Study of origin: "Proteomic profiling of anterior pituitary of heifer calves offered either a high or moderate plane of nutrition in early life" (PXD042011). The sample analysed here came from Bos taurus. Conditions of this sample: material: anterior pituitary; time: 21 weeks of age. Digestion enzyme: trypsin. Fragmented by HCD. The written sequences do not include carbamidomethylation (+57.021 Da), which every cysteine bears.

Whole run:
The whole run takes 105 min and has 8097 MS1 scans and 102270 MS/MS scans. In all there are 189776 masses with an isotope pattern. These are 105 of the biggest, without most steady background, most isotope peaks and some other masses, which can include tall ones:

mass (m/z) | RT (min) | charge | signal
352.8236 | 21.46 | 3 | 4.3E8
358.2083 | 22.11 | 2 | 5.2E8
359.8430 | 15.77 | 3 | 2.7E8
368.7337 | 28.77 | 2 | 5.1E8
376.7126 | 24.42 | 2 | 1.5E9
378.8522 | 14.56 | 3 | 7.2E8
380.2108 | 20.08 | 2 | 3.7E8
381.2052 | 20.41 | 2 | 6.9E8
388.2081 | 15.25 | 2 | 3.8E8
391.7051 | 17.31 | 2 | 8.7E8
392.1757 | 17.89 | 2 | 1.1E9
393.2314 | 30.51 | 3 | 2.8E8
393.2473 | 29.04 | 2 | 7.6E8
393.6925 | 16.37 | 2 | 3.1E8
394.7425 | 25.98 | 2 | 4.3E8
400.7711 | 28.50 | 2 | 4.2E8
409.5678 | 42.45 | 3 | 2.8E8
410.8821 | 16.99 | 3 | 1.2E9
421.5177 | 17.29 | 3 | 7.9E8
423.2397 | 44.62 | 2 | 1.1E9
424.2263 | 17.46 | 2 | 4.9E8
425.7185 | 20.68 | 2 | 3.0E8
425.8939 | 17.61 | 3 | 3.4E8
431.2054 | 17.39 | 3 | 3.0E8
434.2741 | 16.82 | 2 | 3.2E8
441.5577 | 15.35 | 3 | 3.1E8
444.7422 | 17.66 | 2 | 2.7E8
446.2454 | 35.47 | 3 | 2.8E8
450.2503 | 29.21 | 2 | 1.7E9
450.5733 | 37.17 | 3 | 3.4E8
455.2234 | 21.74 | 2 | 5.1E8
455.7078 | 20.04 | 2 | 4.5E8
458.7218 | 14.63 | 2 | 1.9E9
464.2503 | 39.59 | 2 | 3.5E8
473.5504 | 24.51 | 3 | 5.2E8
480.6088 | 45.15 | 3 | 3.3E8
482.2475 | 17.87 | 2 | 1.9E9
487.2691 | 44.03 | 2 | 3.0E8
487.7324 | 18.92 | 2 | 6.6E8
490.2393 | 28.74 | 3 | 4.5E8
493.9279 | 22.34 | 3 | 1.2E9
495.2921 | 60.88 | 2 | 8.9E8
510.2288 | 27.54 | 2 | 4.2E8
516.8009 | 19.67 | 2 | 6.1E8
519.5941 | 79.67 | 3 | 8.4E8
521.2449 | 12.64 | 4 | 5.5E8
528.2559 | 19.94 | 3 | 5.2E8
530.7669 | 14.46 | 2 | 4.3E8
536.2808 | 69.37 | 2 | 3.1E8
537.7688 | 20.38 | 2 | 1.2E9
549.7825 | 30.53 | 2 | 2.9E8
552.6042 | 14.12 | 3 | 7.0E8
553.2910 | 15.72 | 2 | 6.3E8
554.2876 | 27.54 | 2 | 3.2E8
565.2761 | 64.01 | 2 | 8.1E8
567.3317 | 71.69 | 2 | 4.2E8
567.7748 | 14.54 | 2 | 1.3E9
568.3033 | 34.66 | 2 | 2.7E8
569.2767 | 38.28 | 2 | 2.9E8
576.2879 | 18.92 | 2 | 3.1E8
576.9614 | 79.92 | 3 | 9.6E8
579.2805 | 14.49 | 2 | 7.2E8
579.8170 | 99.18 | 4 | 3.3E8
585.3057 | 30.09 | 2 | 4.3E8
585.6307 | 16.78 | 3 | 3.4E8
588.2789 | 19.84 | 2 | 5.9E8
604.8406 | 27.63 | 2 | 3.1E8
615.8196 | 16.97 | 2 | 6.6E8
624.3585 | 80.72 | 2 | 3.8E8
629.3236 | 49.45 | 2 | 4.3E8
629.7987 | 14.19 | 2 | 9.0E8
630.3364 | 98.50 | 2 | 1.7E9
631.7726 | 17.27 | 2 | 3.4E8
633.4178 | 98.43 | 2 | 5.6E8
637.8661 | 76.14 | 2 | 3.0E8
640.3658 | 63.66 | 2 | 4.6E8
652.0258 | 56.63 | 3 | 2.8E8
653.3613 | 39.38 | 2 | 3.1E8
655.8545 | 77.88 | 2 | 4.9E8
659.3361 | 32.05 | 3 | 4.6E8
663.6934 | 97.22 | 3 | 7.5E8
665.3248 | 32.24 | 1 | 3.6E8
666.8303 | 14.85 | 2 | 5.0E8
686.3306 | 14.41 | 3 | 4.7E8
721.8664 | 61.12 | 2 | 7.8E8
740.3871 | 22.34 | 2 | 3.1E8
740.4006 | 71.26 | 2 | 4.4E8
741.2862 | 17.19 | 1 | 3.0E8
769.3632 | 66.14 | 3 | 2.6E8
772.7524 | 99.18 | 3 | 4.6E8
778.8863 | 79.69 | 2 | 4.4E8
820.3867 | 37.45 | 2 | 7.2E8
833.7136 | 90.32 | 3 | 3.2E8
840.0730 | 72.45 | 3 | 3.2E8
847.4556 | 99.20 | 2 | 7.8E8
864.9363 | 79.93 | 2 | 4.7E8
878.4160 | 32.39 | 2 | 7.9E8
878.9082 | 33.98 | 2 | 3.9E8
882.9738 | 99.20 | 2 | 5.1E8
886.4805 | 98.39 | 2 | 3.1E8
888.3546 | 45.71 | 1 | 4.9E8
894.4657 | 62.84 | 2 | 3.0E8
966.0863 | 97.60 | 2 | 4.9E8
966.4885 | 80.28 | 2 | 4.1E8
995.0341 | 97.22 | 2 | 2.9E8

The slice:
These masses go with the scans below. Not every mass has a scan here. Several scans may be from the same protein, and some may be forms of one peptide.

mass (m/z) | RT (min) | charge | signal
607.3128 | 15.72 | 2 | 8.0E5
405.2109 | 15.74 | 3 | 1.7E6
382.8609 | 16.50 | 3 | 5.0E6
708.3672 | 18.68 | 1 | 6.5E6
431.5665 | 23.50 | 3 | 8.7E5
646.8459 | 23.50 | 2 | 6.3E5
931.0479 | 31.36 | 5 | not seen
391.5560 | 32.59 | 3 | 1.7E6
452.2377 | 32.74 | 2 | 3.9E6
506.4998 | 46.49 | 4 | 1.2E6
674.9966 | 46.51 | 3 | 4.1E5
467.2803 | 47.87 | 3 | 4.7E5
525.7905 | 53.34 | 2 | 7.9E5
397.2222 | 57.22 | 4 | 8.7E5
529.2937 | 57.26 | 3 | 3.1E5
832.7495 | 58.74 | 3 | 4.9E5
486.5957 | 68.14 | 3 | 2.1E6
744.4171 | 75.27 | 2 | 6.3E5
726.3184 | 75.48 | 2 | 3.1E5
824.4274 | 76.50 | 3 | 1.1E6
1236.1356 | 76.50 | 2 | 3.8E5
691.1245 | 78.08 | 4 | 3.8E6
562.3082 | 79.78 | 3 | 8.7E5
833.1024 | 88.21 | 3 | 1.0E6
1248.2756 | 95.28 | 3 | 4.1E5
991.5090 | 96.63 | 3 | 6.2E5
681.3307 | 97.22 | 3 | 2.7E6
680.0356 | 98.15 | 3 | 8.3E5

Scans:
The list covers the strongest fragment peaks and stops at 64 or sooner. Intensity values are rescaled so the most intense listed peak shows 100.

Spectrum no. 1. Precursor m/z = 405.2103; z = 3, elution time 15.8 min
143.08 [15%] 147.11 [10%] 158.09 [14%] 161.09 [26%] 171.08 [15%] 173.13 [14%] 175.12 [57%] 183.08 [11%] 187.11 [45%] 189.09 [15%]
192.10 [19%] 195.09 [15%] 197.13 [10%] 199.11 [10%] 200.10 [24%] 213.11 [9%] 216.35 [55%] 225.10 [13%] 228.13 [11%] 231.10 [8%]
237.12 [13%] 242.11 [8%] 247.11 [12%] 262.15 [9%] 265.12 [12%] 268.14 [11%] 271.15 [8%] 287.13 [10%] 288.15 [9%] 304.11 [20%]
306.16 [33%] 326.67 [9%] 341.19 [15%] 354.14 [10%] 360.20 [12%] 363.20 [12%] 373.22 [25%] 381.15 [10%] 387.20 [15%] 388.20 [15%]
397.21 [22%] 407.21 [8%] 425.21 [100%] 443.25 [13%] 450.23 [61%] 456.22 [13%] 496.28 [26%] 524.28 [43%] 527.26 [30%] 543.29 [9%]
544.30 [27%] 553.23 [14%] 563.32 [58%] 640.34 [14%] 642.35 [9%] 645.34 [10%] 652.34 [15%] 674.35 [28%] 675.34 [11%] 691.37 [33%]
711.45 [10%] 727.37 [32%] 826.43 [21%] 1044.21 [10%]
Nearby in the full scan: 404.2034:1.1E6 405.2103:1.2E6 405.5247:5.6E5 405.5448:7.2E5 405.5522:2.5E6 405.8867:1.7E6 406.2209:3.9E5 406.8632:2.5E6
Rank 1: TSAQVSLADGHK [secure, 99%]
From: von Willebrand factor A domain-containing protein 5A (VWA5A, F1N0E6)
Annotated peaks:
147.11	y1
341.19	y3
456.22	y4
527.26	y5
640.34	y6
727.37	y7
826.43	y8
189.09	b2
171.08	b2-H2O
242.11	b3-H2O
161.09	a2

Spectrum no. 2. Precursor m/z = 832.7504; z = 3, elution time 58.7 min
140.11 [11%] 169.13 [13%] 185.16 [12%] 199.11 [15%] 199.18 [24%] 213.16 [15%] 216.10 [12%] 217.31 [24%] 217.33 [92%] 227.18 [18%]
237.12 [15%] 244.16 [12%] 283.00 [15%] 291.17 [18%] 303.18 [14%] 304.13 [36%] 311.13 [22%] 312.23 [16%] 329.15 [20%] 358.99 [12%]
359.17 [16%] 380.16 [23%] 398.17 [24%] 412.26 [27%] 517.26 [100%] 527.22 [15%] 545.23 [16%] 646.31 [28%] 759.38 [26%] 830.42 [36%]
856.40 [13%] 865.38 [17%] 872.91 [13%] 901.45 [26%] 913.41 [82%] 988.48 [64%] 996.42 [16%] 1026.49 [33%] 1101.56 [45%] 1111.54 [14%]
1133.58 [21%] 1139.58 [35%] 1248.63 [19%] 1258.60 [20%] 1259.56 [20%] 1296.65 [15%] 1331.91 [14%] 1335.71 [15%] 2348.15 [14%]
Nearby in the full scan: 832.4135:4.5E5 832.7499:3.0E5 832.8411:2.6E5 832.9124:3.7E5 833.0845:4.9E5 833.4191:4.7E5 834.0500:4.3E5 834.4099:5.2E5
Rank 1: KPSVPETEADGFVLLGDTAHEQR [probable, 90%]
From: UBAP1-MVB12-associated (UMA) domain containing 1 (UMAD1, A0AAA9T8C4)
Annotated peaks:
303.18	y2
856.40	y7
913.41	y8
1026.49	y9
1139.58	y10
412.26	b4
1111.54	b11
1258.60	b12
1248.63	p 2+

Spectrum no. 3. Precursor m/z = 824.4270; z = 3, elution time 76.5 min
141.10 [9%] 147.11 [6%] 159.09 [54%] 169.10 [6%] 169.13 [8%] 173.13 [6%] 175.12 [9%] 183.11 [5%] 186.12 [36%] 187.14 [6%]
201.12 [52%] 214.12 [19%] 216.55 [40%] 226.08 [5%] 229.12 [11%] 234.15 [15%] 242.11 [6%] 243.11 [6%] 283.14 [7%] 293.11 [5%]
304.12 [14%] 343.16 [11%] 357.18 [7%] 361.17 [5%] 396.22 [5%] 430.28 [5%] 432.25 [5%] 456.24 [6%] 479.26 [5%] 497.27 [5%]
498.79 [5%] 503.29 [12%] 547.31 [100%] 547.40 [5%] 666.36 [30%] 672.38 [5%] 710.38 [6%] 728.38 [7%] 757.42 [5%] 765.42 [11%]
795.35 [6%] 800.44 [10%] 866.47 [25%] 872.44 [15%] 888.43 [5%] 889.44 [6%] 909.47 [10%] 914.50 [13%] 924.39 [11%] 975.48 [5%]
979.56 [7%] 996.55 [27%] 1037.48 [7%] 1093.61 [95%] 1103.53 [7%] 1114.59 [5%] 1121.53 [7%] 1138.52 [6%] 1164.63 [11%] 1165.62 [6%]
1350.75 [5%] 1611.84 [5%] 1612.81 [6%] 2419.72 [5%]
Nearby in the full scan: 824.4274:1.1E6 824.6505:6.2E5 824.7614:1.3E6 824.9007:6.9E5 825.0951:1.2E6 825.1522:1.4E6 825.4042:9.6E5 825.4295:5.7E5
Rank 1: NVSINTVTYEWAPPVQNQALAR [probable, 90%]
From: Testin (TES, Q2YDE9)
Annotated peaks:
175.12	y1
430.28	y4
672.38	y6
800.44	y7
996.55	y9
498.79	y9 2+
1093.61	y10
547.31	y10 2+
1164.63	y11
1350.75	y12
872.44	y15 2+
214.12	b2
728.38	b7
1121.53	b10
283.14	b3-H2O
396.22	b4-H2O
710.38	b7-H2O
975.48	b9-NH3
1103.53	b10-H2O
186.12	a2
141.10	int(AP-CO)
169.10	int(AP)
173.13	int(SI-CO)
183.11	int(SI-H2O)
201.12	int(SI)
243.11	int(QN)
293.11	int(YE)
159.09	imm W
Further peaks fit a co-eluting peptide: STATISGLKPGVDYTITVYAVTGR (3+), giving b4 361.17, y5 503.29, y6 666.36, y8 866.47, y9 979.56, y15 1611.84

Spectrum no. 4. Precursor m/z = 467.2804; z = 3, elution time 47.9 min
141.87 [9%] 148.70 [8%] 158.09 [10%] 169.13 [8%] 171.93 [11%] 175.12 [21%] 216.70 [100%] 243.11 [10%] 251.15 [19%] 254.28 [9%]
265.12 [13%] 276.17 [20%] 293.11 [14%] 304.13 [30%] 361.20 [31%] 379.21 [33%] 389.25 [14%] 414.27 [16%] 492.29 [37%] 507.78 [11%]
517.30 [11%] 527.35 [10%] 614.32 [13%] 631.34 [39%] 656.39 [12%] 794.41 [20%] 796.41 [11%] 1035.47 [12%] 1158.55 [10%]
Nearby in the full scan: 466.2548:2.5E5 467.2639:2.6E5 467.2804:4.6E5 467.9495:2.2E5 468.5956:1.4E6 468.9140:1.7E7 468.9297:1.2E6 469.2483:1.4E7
Rank 1: KLTALEINQITR [secure, 99%]
From: WD repeat-containing protein 35 (WDR35, A0A3Q1LWP8)
Annotated peaks:
175.12	y1
276.17	y2
389.25	y3
517.30	y4
631.34	y5
414.27	b4
527.35	b5
656.39	b6
158.09	y1-NH3
614.32	y5-NH3

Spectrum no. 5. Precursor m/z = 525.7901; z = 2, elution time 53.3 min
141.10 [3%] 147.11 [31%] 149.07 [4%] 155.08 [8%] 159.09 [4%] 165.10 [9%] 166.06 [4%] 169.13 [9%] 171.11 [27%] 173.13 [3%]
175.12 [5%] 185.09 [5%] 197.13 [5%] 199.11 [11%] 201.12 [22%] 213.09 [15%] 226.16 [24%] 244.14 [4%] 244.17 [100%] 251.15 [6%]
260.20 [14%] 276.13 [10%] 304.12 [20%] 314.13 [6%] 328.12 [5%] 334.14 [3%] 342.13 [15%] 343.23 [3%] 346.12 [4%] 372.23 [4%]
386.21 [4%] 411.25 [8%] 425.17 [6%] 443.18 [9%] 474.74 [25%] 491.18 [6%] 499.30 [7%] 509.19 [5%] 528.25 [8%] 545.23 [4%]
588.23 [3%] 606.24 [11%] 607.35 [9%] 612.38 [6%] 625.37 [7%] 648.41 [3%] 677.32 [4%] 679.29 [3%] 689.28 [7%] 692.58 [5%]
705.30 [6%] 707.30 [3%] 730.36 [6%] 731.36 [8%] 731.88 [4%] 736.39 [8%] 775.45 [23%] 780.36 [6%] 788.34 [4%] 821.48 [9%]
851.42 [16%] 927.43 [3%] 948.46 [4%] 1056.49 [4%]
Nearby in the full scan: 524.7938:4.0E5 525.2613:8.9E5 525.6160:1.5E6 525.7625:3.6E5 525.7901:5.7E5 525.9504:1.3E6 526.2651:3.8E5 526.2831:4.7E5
Rank 1: FQYLLNPR [probable, 90%]
From: Diacylglycerol kinase alpha (DGKA, A0JN54)
Annotated peaks:
175.12	y1
386.21	y3
499.30	y4
612.38	y5
775.45	y6
276.13	b2

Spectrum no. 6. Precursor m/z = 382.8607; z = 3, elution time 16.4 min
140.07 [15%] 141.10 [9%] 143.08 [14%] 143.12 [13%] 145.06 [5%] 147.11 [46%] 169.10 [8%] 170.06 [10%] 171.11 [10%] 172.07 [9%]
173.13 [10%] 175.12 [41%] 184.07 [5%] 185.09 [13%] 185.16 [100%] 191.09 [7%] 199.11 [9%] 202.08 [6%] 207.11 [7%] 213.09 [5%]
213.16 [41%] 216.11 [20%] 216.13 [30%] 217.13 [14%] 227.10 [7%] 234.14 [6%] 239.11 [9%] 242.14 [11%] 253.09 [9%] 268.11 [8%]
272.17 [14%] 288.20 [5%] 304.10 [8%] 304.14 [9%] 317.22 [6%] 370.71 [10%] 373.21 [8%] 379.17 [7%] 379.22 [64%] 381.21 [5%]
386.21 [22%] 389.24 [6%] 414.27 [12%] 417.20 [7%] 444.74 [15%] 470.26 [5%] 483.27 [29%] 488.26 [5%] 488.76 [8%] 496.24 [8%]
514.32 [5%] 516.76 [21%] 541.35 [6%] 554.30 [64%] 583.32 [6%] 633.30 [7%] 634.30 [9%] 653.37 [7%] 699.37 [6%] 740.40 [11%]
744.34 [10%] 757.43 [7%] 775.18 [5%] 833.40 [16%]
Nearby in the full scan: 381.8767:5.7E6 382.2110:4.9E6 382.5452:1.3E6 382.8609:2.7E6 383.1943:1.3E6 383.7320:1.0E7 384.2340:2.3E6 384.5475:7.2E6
Rank 1: GGGSMPESLRR [secure, 99%]
From: UDP-glucose 4-epimerase (GALE, Q3T105)
Annotated peaks:
175.12	y1
757.43	y6
379.22	y6 2+
444.74	y7 2+
488.26	y8 2+
516.76	y9 2+
172.07	b3
514.32	y4-NH3
740.40	y6-NH3
370.71	y6-NH3 2+
184.07	int(GGS-H2O)
202.08	int(GGS)
583.32	int(PESLR)
Further peaks fit a co-eluting peptide: IVAPPGGR (2+), giving b2 213.16, y4 386.21, y5 483.27, y6 554.30, y7 653.37

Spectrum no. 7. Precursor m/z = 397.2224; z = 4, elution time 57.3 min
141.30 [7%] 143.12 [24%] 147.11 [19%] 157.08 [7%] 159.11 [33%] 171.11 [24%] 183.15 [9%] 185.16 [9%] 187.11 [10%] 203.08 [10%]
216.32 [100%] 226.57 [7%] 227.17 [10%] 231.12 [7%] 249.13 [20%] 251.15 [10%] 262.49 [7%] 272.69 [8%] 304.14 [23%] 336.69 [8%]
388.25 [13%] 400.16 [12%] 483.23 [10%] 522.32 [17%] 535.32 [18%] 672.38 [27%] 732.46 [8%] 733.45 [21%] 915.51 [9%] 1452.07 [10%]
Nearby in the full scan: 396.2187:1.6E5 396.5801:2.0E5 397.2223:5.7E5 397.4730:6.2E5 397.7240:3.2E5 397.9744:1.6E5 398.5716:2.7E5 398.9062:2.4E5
Rank 1: KHSFMAVIHFAGLK [probable, 90%]
From: UDP-glucose 4-epimerase (GALE, Q3T105)
Annotated peaks:
147.11	y1
159.11	y3 2+
388.25	y4
535.32	y5
672.38	y6
336.69	y6 2+
249.13	b2-NH3
483.23	b4-NH3

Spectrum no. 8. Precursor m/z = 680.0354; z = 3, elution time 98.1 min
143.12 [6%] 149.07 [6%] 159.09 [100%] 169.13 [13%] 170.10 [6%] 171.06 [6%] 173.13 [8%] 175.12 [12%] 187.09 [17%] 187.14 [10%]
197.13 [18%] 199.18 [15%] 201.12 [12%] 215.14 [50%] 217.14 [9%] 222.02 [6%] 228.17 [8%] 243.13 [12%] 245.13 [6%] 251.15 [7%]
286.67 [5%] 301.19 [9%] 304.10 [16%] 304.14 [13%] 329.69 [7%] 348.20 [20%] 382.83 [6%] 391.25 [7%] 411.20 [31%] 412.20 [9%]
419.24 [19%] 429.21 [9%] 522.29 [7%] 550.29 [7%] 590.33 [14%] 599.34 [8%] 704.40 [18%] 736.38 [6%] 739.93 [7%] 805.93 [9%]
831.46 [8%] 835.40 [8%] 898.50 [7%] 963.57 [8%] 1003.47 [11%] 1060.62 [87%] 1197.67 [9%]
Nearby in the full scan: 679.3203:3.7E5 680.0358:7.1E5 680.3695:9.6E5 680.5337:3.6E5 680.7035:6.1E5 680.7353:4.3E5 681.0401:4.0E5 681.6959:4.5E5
Rank 1: ELWMAPLHPFLLQSISR [secure, 99%]
From: RAS protein activator like 1 (RASAL1, A0A3Q1N802)
Annotated peaks:
175.12	y1
590.33	y5
963.57	y8
1060.62	y9
1197.67	y10
599.34	y10 2+
704.40	y12 2+
739.93	y13 2+
898.50	y15 2+
243.13	b2
429.21	b3
522.29	y9-NH3 2+
411.20	b3-H2O
215.14	a2
173.13	int(SI-CO)
201.12	int(SI)
217.14	int(PF-CO)
245.13	int(PF)
348.20	int(PLH)
419.24	int(APLH)
159.09	imm W

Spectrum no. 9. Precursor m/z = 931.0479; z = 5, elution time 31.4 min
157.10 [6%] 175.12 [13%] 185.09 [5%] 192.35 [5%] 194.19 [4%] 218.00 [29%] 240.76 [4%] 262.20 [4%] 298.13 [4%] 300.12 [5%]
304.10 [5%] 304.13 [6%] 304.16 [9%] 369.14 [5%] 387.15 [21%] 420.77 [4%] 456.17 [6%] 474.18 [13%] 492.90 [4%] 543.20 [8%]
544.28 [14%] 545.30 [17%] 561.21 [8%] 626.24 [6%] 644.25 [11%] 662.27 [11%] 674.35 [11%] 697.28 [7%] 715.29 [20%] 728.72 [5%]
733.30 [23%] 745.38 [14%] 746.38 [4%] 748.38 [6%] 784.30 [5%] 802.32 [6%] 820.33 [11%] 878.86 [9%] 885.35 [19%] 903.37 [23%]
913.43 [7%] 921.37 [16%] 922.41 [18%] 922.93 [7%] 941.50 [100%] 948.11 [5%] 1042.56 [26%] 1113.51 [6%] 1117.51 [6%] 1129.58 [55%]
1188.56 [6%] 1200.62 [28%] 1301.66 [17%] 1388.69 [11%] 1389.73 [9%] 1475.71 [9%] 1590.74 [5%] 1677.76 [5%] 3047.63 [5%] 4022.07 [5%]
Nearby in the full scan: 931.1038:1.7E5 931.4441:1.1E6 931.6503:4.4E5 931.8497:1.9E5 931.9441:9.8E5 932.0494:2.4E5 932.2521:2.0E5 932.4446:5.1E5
Rank 1: not identified
Several fragments fit a peptide of similar m/z: SPSDSSTASTPVAEQIER (2+), giving y1 175.12, b2 185.09, y2 304.16, b4 387.15, b5 474.18, b6 561.21, b7 662.27, y5 674.35, b8 733.30, y6 745.38, b9 820.33, y8 941.50, y9 1042.56, y10 1129.58, y11 1200.62

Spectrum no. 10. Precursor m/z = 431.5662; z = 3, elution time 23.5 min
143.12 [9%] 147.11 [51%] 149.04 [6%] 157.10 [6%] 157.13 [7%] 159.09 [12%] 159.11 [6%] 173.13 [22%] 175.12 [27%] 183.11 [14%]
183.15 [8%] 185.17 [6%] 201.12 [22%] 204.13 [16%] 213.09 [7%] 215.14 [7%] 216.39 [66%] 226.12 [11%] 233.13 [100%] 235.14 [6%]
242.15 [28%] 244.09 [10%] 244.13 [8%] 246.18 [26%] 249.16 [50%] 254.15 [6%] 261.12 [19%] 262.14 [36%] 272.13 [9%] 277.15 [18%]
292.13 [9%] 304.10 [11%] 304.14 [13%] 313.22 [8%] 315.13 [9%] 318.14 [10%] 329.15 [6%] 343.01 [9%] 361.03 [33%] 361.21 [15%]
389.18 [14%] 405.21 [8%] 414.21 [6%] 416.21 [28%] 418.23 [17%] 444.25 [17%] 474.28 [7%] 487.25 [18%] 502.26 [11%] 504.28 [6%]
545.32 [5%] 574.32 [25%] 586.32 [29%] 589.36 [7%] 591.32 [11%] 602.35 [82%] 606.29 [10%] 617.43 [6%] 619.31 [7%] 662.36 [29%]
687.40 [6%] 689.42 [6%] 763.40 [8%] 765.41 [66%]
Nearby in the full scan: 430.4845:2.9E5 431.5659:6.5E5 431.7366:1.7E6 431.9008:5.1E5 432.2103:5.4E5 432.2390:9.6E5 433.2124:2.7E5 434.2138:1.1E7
Rank 1: YKNEALGVGDVK [probable, 90%]
From: Testin (TES, Q2YDE9)
Annotated peaks:
147.11	y1
246.18	y2
361.21	y3
418.23	y4
574.32	y6
687.40	y7
606.29	b5
389.18	b3-NH3

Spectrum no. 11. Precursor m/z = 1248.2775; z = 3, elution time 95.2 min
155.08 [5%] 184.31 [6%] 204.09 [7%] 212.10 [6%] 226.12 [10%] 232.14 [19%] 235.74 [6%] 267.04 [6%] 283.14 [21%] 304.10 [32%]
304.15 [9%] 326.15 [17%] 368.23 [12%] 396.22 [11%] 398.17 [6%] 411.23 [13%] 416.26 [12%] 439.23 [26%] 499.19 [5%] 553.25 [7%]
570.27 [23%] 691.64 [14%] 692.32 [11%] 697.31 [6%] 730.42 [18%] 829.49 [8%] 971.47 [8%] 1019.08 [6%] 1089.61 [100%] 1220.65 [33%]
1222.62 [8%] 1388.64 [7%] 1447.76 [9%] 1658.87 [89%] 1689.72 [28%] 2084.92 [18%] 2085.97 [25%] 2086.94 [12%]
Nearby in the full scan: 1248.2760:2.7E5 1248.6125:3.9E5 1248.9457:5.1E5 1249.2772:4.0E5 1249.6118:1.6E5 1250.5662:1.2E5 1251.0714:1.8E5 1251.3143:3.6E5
Rank 1: YFNPIGAHASGCIGEDPQGIPNNLMPYVSQVAIGR [probable, 90%]
From: UDP-glucose 4-epimerase (GALE, Q3T105)
Annotated peaks:
232.14	y2
416.26	y4
730.42	y7
829.49	y8
1089.61	y10
1220.65	y11
1447.76	y13
1658.87	y15
971.47	b9
1388.64	b13
1689.72	b16
2084.92	b20
283.14	a2
212.10	int(NP)
226.12	int(PQ)
326.15	int(PNN)
396.22	int(PQGI)
398.17	int(DPQG)
439.23	int(IPNN)
570.27	int(PNNLM)

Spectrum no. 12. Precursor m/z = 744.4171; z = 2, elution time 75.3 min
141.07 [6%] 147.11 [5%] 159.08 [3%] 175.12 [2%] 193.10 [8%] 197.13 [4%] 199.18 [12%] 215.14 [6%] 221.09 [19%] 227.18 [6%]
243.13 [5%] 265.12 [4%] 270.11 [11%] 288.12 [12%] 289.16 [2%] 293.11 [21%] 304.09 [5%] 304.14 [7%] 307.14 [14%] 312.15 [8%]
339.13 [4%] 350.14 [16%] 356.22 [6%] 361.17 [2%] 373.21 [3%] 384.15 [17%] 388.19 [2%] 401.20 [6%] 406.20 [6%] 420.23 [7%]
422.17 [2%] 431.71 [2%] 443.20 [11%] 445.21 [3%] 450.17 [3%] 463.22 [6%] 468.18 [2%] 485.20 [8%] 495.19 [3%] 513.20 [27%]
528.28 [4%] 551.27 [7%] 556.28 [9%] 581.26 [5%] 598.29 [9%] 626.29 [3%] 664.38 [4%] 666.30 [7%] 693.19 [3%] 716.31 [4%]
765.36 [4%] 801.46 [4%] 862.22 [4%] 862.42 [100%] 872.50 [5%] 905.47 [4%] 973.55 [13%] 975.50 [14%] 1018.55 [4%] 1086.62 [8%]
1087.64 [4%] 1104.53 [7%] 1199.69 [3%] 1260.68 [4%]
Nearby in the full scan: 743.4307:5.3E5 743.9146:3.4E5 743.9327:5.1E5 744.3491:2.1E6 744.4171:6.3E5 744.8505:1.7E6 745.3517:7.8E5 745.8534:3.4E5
Rank 1: GTEILTALQHIYK via the M+1 peak [probable, 90%]
From: von Willebrand factor A domain-containing protein 5A (VWA5A, F1N0E6)
Annotated peaks:
147.11	y1
801.46	y6
872.50	y7
973.55	y8
1086.62	y9
1199.69	y10
159.08	b2
288.12	b3
401.20	b4
141.07	b2-H2O
270.11	b3-H2O
373.21	a4

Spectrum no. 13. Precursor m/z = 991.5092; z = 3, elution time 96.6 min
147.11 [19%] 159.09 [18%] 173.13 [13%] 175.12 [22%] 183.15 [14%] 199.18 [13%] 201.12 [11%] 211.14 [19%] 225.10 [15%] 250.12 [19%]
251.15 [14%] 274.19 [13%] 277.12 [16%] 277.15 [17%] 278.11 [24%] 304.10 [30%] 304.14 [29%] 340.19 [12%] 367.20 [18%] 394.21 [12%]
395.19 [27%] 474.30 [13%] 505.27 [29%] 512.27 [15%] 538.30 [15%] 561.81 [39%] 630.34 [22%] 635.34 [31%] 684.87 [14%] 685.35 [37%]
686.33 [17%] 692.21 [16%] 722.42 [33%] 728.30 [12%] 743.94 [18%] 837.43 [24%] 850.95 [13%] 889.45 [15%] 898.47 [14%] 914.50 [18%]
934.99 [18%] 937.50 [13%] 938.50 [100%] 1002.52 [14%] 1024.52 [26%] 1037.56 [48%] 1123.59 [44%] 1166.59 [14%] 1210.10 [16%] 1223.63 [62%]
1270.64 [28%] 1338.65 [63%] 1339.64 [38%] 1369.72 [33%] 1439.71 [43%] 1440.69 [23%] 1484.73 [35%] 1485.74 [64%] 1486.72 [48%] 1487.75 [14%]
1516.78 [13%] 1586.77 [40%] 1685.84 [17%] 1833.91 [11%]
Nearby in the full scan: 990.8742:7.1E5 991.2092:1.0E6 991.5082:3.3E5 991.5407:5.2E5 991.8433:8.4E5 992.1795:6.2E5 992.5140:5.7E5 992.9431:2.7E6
Rank 1: QPSVPGHPLQVFVFTDGEVTDTFTVVR [secure, 99%]
From: von Willebrand factor A domain-containing protein 5A (VWA5A, F1N0E6)
Annotated peaks:
175.12	y1
274.19	y2
474.30	y4
722.42	y6
837.43	y7
938.50	y8
1037.56	y9
1166.59	y10
1223.63	y11
1338.65	y12
1439.71	y13
1586.77	y14
1685.84	y15
394.21	b4-H2O
395.19	b4-NH3
685.35	b7-H2O
686.33	b7-NH3
1024.52	b10-NH3
512.27	b10-H2O 2+
1123.59	b11-NH3
561.81	b11-H2O 2+
1270.64	b12-NH3
635.34	b12-H2O 2+
1369.72	b13-NH3
684.87	b13-H2O 2+
1516.78	b14-NH3
173.13	int(VT-CO)
183.15	int(PL-CO)
201.12	int(VT)
211.14	int(PL)
630.34	int(PGHPLQ)

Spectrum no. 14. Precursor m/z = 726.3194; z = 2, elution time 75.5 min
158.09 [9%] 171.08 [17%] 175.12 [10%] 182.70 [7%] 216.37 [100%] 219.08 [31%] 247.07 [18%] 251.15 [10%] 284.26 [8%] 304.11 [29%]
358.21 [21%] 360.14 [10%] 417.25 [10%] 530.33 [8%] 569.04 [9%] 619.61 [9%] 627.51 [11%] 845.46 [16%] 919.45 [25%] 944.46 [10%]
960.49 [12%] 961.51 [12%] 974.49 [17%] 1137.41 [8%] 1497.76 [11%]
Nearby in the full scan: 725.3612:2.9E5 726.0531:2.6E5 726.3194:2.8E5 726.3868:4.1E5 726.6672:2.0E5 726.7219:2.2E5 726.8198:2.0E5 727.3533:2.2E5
Rank 1: DMACEWELLER [secure, 99%]
From: von Willebrand factor A domain-containing protein 5A (VWA5A, F1N0E6)
Annotated peaks:
175.12	y1
417.25	y3
530.33	y4
845.46	y6
974.49	y7
247.07	b2
158.09	y1-NH3
219.08	a2

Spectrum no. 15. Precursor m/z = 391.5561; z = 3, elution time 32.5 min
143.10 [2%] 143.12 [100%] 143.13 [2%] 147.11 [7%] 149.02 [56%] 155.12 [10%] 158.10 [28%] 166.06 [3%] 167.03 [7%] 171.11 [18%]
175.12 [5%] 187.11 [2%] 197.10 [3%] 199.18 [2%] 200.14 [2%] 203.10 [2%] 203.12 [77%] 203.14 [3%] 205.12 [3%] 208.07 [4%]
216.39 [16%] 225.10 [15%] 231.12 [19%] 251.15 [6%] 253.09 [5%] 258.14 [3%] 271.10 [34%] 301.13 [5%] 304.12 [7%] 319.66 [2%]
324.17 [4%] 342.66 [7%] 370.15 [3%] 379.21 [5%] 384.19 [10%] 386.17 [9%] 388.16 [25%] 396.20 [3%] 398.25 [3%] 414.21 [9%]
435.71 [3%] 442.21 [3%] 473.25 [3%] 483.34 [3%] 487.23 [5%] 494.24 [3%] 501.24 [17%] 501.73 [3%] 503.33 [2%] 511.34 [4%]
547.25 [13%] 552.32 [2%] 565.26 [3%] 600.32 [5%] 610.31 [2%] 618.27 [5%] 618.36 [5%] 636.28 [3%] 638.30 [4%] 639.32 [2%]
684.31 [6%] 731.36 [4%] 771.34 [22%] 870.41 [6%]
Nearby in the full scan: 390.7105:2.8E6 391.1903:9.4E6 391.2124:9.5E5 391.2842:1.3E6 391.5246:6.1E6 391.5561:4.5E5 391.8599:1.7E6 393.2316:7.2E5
Rank 1: LRQLPADFGR [probable, 90%]
From: Leucine-rich repeat-containing protein 59 (LRRC59, Q5E9X4)
Annotated peaks:
175.12	y1
379.21	y3
494.24	y4
398.25	b3
511.34	b4
483.34	a4

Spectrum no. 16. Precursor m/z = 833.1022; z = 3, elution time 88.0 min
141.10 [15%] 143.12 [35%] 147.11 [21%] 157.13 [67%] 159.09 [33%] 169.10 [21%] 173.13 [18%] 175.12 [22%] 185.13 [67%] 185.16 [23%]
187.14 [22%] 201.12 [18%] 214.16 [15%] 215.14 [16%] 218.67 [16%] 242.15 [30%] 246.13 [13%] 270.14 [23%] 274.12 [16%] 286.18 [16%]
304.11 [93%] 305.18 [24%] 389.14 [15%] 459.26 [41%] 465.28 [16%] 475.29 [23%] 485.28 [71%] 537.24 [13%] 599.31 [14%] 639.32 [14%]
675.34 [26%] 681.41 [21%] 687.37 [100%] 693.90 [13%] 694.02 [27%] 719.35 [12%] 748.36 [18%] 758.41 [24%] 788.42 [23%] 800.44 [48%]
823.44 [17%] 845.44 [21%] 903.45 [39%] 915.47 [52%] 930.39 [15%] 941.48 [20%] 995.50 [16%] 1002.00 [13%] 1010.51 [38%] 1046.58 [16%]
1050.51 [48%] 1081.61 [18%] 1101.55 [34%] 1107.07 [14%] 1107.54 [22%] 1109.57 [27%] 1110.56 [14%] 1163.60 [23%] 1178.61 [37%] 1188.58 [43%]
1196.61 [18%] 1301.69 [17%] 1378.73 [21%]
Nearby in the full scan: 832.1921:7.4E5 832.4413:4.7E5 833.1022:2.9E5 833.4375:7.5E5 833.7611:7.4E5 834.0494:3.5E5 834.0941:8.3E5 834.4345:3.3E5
Rank 1: RSLQPVVDDVSLSWDLPDGLSAK [secure, 99%]
From: von Willebrand factor A domain-containing protein 5A (VWA5A, F1N0E6)
Annotated peaks:
147.11	y1
305.18	y3
475.29	y5
687.37	y7
800.44	y8
915.47	y9
1101.55	y10
1188.58	y11
1301.69	y12
485.28	b4
681.41	b6
1010.51	b9
1109.57	b10
1196.61	b11
201.12	y2-NH3
1178.61	b11-H2O
1378.73	b13-H2O
389.14	int(SWD)
159.09	imm W

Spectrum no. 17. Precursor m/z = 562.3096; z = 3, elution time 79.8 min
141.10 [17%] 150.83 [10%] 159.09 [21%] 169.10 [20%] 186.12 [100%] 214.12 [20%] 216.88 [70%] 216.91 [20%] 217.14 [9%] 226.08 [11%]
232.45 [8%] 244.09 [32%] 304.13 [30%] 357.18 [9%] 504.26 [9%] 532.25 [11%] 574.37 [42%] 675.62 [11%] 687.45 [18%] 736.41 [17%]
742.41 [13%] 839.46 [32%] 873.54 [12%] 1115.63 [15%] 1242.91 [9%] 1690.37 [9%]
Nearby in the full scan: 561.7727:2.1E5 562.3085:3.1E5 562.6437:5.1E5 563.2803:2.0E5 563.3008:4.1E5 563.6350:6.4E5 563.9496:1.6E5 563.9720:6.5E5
Rank 1: NVNELNQWLSALRK [probable, 90%]
From: RAS protein activator like 1 (RASAL1, A0A3Q1N802)
Annotated peaks:
574.37	y5
687.45	y6
873.54	y7
1115.63	y9
736.41	y12 2+
214.12	b2
186.12	a2
226.08	int(NE-H2O)
244.09	int(NE)
357.18	int(NEL)
159.09	imm W

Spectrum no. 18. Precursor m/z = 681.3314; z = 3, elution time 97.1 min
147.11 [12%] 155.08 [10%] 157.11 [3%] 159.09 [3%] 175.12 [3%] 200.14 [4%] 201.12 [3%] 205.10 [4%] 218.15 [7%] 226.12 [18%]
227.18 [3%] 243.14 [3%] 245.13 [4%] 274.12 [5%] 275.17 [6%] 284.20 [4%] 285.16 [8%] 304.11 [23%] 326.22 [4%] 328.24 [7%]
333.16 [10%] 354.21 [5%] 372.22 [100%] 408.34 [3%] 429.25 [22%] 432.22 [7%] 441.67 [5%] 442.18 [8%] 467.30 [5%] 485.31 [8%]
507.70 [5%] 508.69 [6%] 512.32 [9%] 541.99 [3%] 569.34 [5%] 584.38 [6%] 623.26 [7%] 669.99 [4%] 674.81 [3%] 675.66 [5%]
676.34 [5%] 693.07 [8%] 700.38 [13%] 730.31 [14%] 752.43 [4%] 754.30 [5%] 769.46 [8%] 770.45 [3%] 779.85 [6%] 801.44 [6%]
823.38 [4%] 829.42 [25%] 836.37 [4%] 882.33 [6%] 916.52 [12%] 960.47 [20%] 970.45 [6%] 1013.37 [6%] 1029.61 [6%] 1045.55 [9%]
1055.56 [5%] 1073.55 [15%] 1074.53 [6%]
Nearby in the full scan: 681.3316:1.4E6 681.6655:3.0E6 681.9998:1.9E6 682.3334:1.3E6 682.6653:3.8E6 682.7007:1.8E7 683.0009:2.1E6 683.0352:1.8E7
Rank 1: no peptide assigned

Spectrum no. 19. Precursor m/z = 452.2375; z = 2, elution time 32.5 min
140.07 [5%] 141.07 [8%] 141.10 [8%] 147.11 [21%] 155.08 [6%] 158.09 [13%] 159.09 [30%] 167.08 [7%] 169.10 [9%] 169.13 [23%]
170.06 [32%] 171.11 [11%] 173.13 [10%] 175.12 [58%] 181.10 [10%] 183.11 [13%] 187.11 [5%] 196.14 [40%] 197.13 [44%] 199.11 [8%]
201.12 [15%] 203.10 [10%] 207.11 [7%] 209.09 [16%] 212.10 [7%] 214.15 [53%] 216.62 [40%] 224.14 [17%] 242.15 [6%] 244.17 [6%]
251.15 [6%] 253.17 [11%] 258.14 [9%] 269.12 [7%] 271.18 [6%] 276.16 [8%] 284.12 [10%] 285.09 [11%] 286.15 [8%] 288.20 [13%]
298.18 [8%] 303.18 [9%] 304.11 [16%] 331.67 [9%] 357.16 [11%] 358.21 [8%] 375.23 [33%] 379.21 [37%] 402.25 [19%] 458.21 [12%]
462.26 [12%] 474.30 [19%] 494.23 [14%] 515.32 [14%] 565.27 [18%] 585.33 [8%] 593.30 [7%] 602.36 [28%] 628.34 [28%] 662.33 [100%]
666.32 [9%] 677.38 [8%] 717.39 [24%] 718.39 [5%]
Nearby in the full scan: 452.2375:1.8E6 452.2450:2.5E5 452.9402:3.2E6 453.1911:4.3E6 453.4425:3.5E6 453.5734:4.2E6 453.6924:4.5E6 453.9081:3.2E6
Relative to scan 15, this peptide measures about 269.19 Da lighter. Shared peaks include that scan's y1, y3 and y4. Shifted by that mass: scan 15's b4 to 242.15 (b2 here).
Rank 1: QLPADFGR [probable, 95%]
From: Leucine-rich repeat-containing protein 59 (LRRC59, Q5E9X4)
Annotated peaks:
175.12	y1
379.21	y3
494.23	y4
565.27	y5
662.33	y6
331.67	y6 2+
242.15	b2
158.09	y1-NH3
224.14	b2-H2O
214.15	a2
284.12	int(PAD)

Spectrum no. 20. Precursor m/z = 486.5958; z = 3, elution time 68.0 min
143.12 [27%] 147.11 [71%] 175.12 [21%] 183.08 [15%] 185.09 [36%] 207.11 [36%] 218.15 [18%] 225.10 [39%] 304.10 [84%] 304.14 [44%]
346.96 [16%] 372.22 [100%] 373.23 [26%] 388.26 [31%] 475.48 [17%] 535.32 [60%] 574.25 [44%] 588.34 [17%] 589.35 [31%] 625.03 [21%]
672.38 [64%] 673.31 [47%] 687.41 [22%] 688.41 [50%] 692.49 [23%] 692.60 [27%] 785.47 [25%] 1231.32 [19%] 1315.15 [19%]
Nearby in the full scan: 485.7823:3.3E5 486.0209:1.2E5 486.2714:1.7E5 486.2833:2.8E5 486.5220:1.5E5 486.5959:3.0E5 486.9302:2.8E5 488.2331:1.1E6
Against scan 7, the neutral mass is about 128.09 Da lighter. Shared peaks include that scan's y1, y4, y5 and y6.
Rank 1: HSFMAVIHFAGLK [secure, 99%]
From: UDP-glucose 4-epimerase (GALE, Q3T105)
Annotated peaks:
147.11	y1
388.26	y4
535.32	y5
672.38	y6
785.47	y7
225.10	b2
574.25	b5
673.31	b6

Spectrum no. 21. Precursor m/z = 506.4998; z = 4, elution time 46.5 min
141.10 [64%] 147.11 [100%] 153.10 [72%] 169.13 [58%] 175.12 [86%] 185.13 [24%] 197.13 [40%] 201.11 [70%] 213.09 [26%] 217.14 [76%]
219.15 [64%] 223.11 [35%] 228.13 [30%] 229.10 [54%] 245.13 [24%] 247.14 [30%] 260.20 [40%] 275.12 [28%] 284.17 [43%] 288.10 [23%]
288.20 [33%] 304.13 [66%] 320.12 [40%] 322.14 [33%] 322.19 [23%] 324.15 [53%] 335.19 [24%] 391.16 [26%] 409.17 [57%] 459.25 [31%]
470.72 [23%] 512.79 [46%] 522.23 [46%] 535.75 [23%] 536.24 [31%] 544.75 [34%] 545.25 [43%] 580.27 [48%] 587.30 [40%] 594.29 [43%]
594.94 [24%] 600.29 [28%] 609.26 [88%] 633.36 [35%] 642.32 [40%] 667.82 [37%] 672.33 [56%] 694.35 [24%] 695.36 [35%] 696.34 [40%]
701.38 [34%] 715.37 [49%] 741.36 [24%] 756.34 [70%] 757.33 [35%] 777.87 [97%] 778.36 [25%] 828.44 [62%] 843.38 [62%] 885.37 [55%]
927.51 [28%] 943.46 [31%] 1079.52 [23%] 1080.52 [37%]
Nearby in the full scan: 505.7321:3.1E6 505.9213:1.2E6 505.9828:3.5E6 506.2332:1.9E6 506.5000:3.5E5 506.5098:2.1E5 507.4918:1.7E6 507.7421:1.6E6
Rank 1: YRSDSFENPVLQQHFR [secure, 99%]
From: X-ray repair cross-complementing protein 6 (XRCC6, F1MMD5)
Annotated peaks:
175.12	y1
322.19	y2
459.25	y3
587.30	y4
715.37	y5
828.44	y6
927.51	y7
512.79	y8 2+
522.23	b4
609.26	b5
756.34	b6
885.37	b7
391.16	int(FEN)

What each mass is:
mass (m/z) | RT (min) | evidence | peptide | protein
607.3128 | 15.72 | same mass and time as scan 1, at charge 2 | TSAQVSLADGHK | VWA5A
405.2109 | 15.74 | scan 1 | TSAQVSLADGHK | VWA5A
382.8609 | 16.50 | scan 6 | GGGSMPESLRR | GALE
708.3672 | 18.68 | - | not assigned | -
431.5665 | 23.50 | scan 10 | YKNEALGVGDVK | TES
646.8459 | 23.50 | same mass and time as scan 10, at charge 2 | YKNEALGVGDVK | TES
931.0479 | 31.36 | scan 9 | not assigned | -
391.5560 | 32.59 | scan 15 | LRQLPADFGR | LRRC59
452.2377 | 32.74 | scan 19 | QLPADFGR | LRRC59
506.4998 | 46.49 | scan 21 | YRSDSFENPVLQQHFR | XRCC6
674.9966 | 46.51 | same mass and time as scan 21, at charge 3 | YRSDSFENPVLQQHFR | XRCC6
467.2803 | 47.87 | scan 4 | KLTALEINQITR | WDR35
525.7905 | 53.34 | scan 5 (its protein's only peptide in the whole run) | FQYLLNPR | DGKA (rests on one peptide)
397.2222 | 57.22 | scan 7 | KHSFMAVIHFAGLK | GALE
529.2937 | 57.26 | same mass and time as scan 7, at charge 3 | KHSFMAVIHFAGLK | GALE
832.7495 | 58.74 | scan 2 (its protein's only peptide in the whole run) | KPSVPETEADGFVLLGDTAHEQR | UMAD1 (rests on one peptide)
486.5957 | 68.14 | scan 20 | HSFMAVIHFAGLK | GALE
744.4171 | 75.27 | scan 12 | GTEILTALQHIYK via the M+1 peak | VWA5A
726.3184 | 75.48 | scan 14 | DMACEWELLER | VWA5A
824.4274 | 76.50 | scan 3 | NVSINTVTYEWAPPVQNQALAR | TES
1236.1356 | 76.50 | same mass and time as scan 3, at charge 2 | NVSINTVTYEWAPPVQNQALAR | TES
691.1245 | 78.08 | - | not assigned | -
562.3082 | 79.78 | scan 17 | NVNELNQWLSALRK | RASAL1
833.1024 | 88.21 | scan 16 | RSLQPVVDDVSLSWDLPDGLSAK | VWA5A
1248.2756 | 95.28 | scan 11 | YFNPIGAHASGCIGEDPQGIPNNLMPYVSQVAIGR | GALE
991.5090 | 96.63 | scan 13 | QPSVPGHPLQVFVFTDGEVTDTFTVVR | VWA5A
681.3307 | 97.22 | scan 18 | not assigned | -
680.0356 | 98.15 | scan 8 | ELWMAPLHPFLLQSISR | RASAL1

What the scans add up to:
- Scans 1, 12, 13, 14 and 16: 5 peptides of von Willebrand factor A domain-containing protein 5A (VWA5A, F1N0E6). These scans cover residues 212-223, 366-405, 460-482 and 739-749 of its 785 residues.
- Scans 3 and 10: 2 peptides of Testin (TES, Q2YDE9). These scans cover residues 103-124 and 182-193 of its 421 residues.
- Scans 6, 7, 11 and 20: 4 peptides of UDP-glucose 4-epimerase (GALE, Q3T105). These scans cover residues 41-51, 79-92 and 185-219 of its 348 residues.
- Scans 8 and 17: 2 peptides of RAS protein activator like 1 (RASAL1, A0A3Q1N802). These scans cover residues 545-561 and 681-694 of its 837 residues.
- Scans 15 and 19: 2 peptides of Leucine-rich repeat-containing protein 59 (LRRC59, Q5E9X4). These scans cover residues 74-83 of its 306 residues.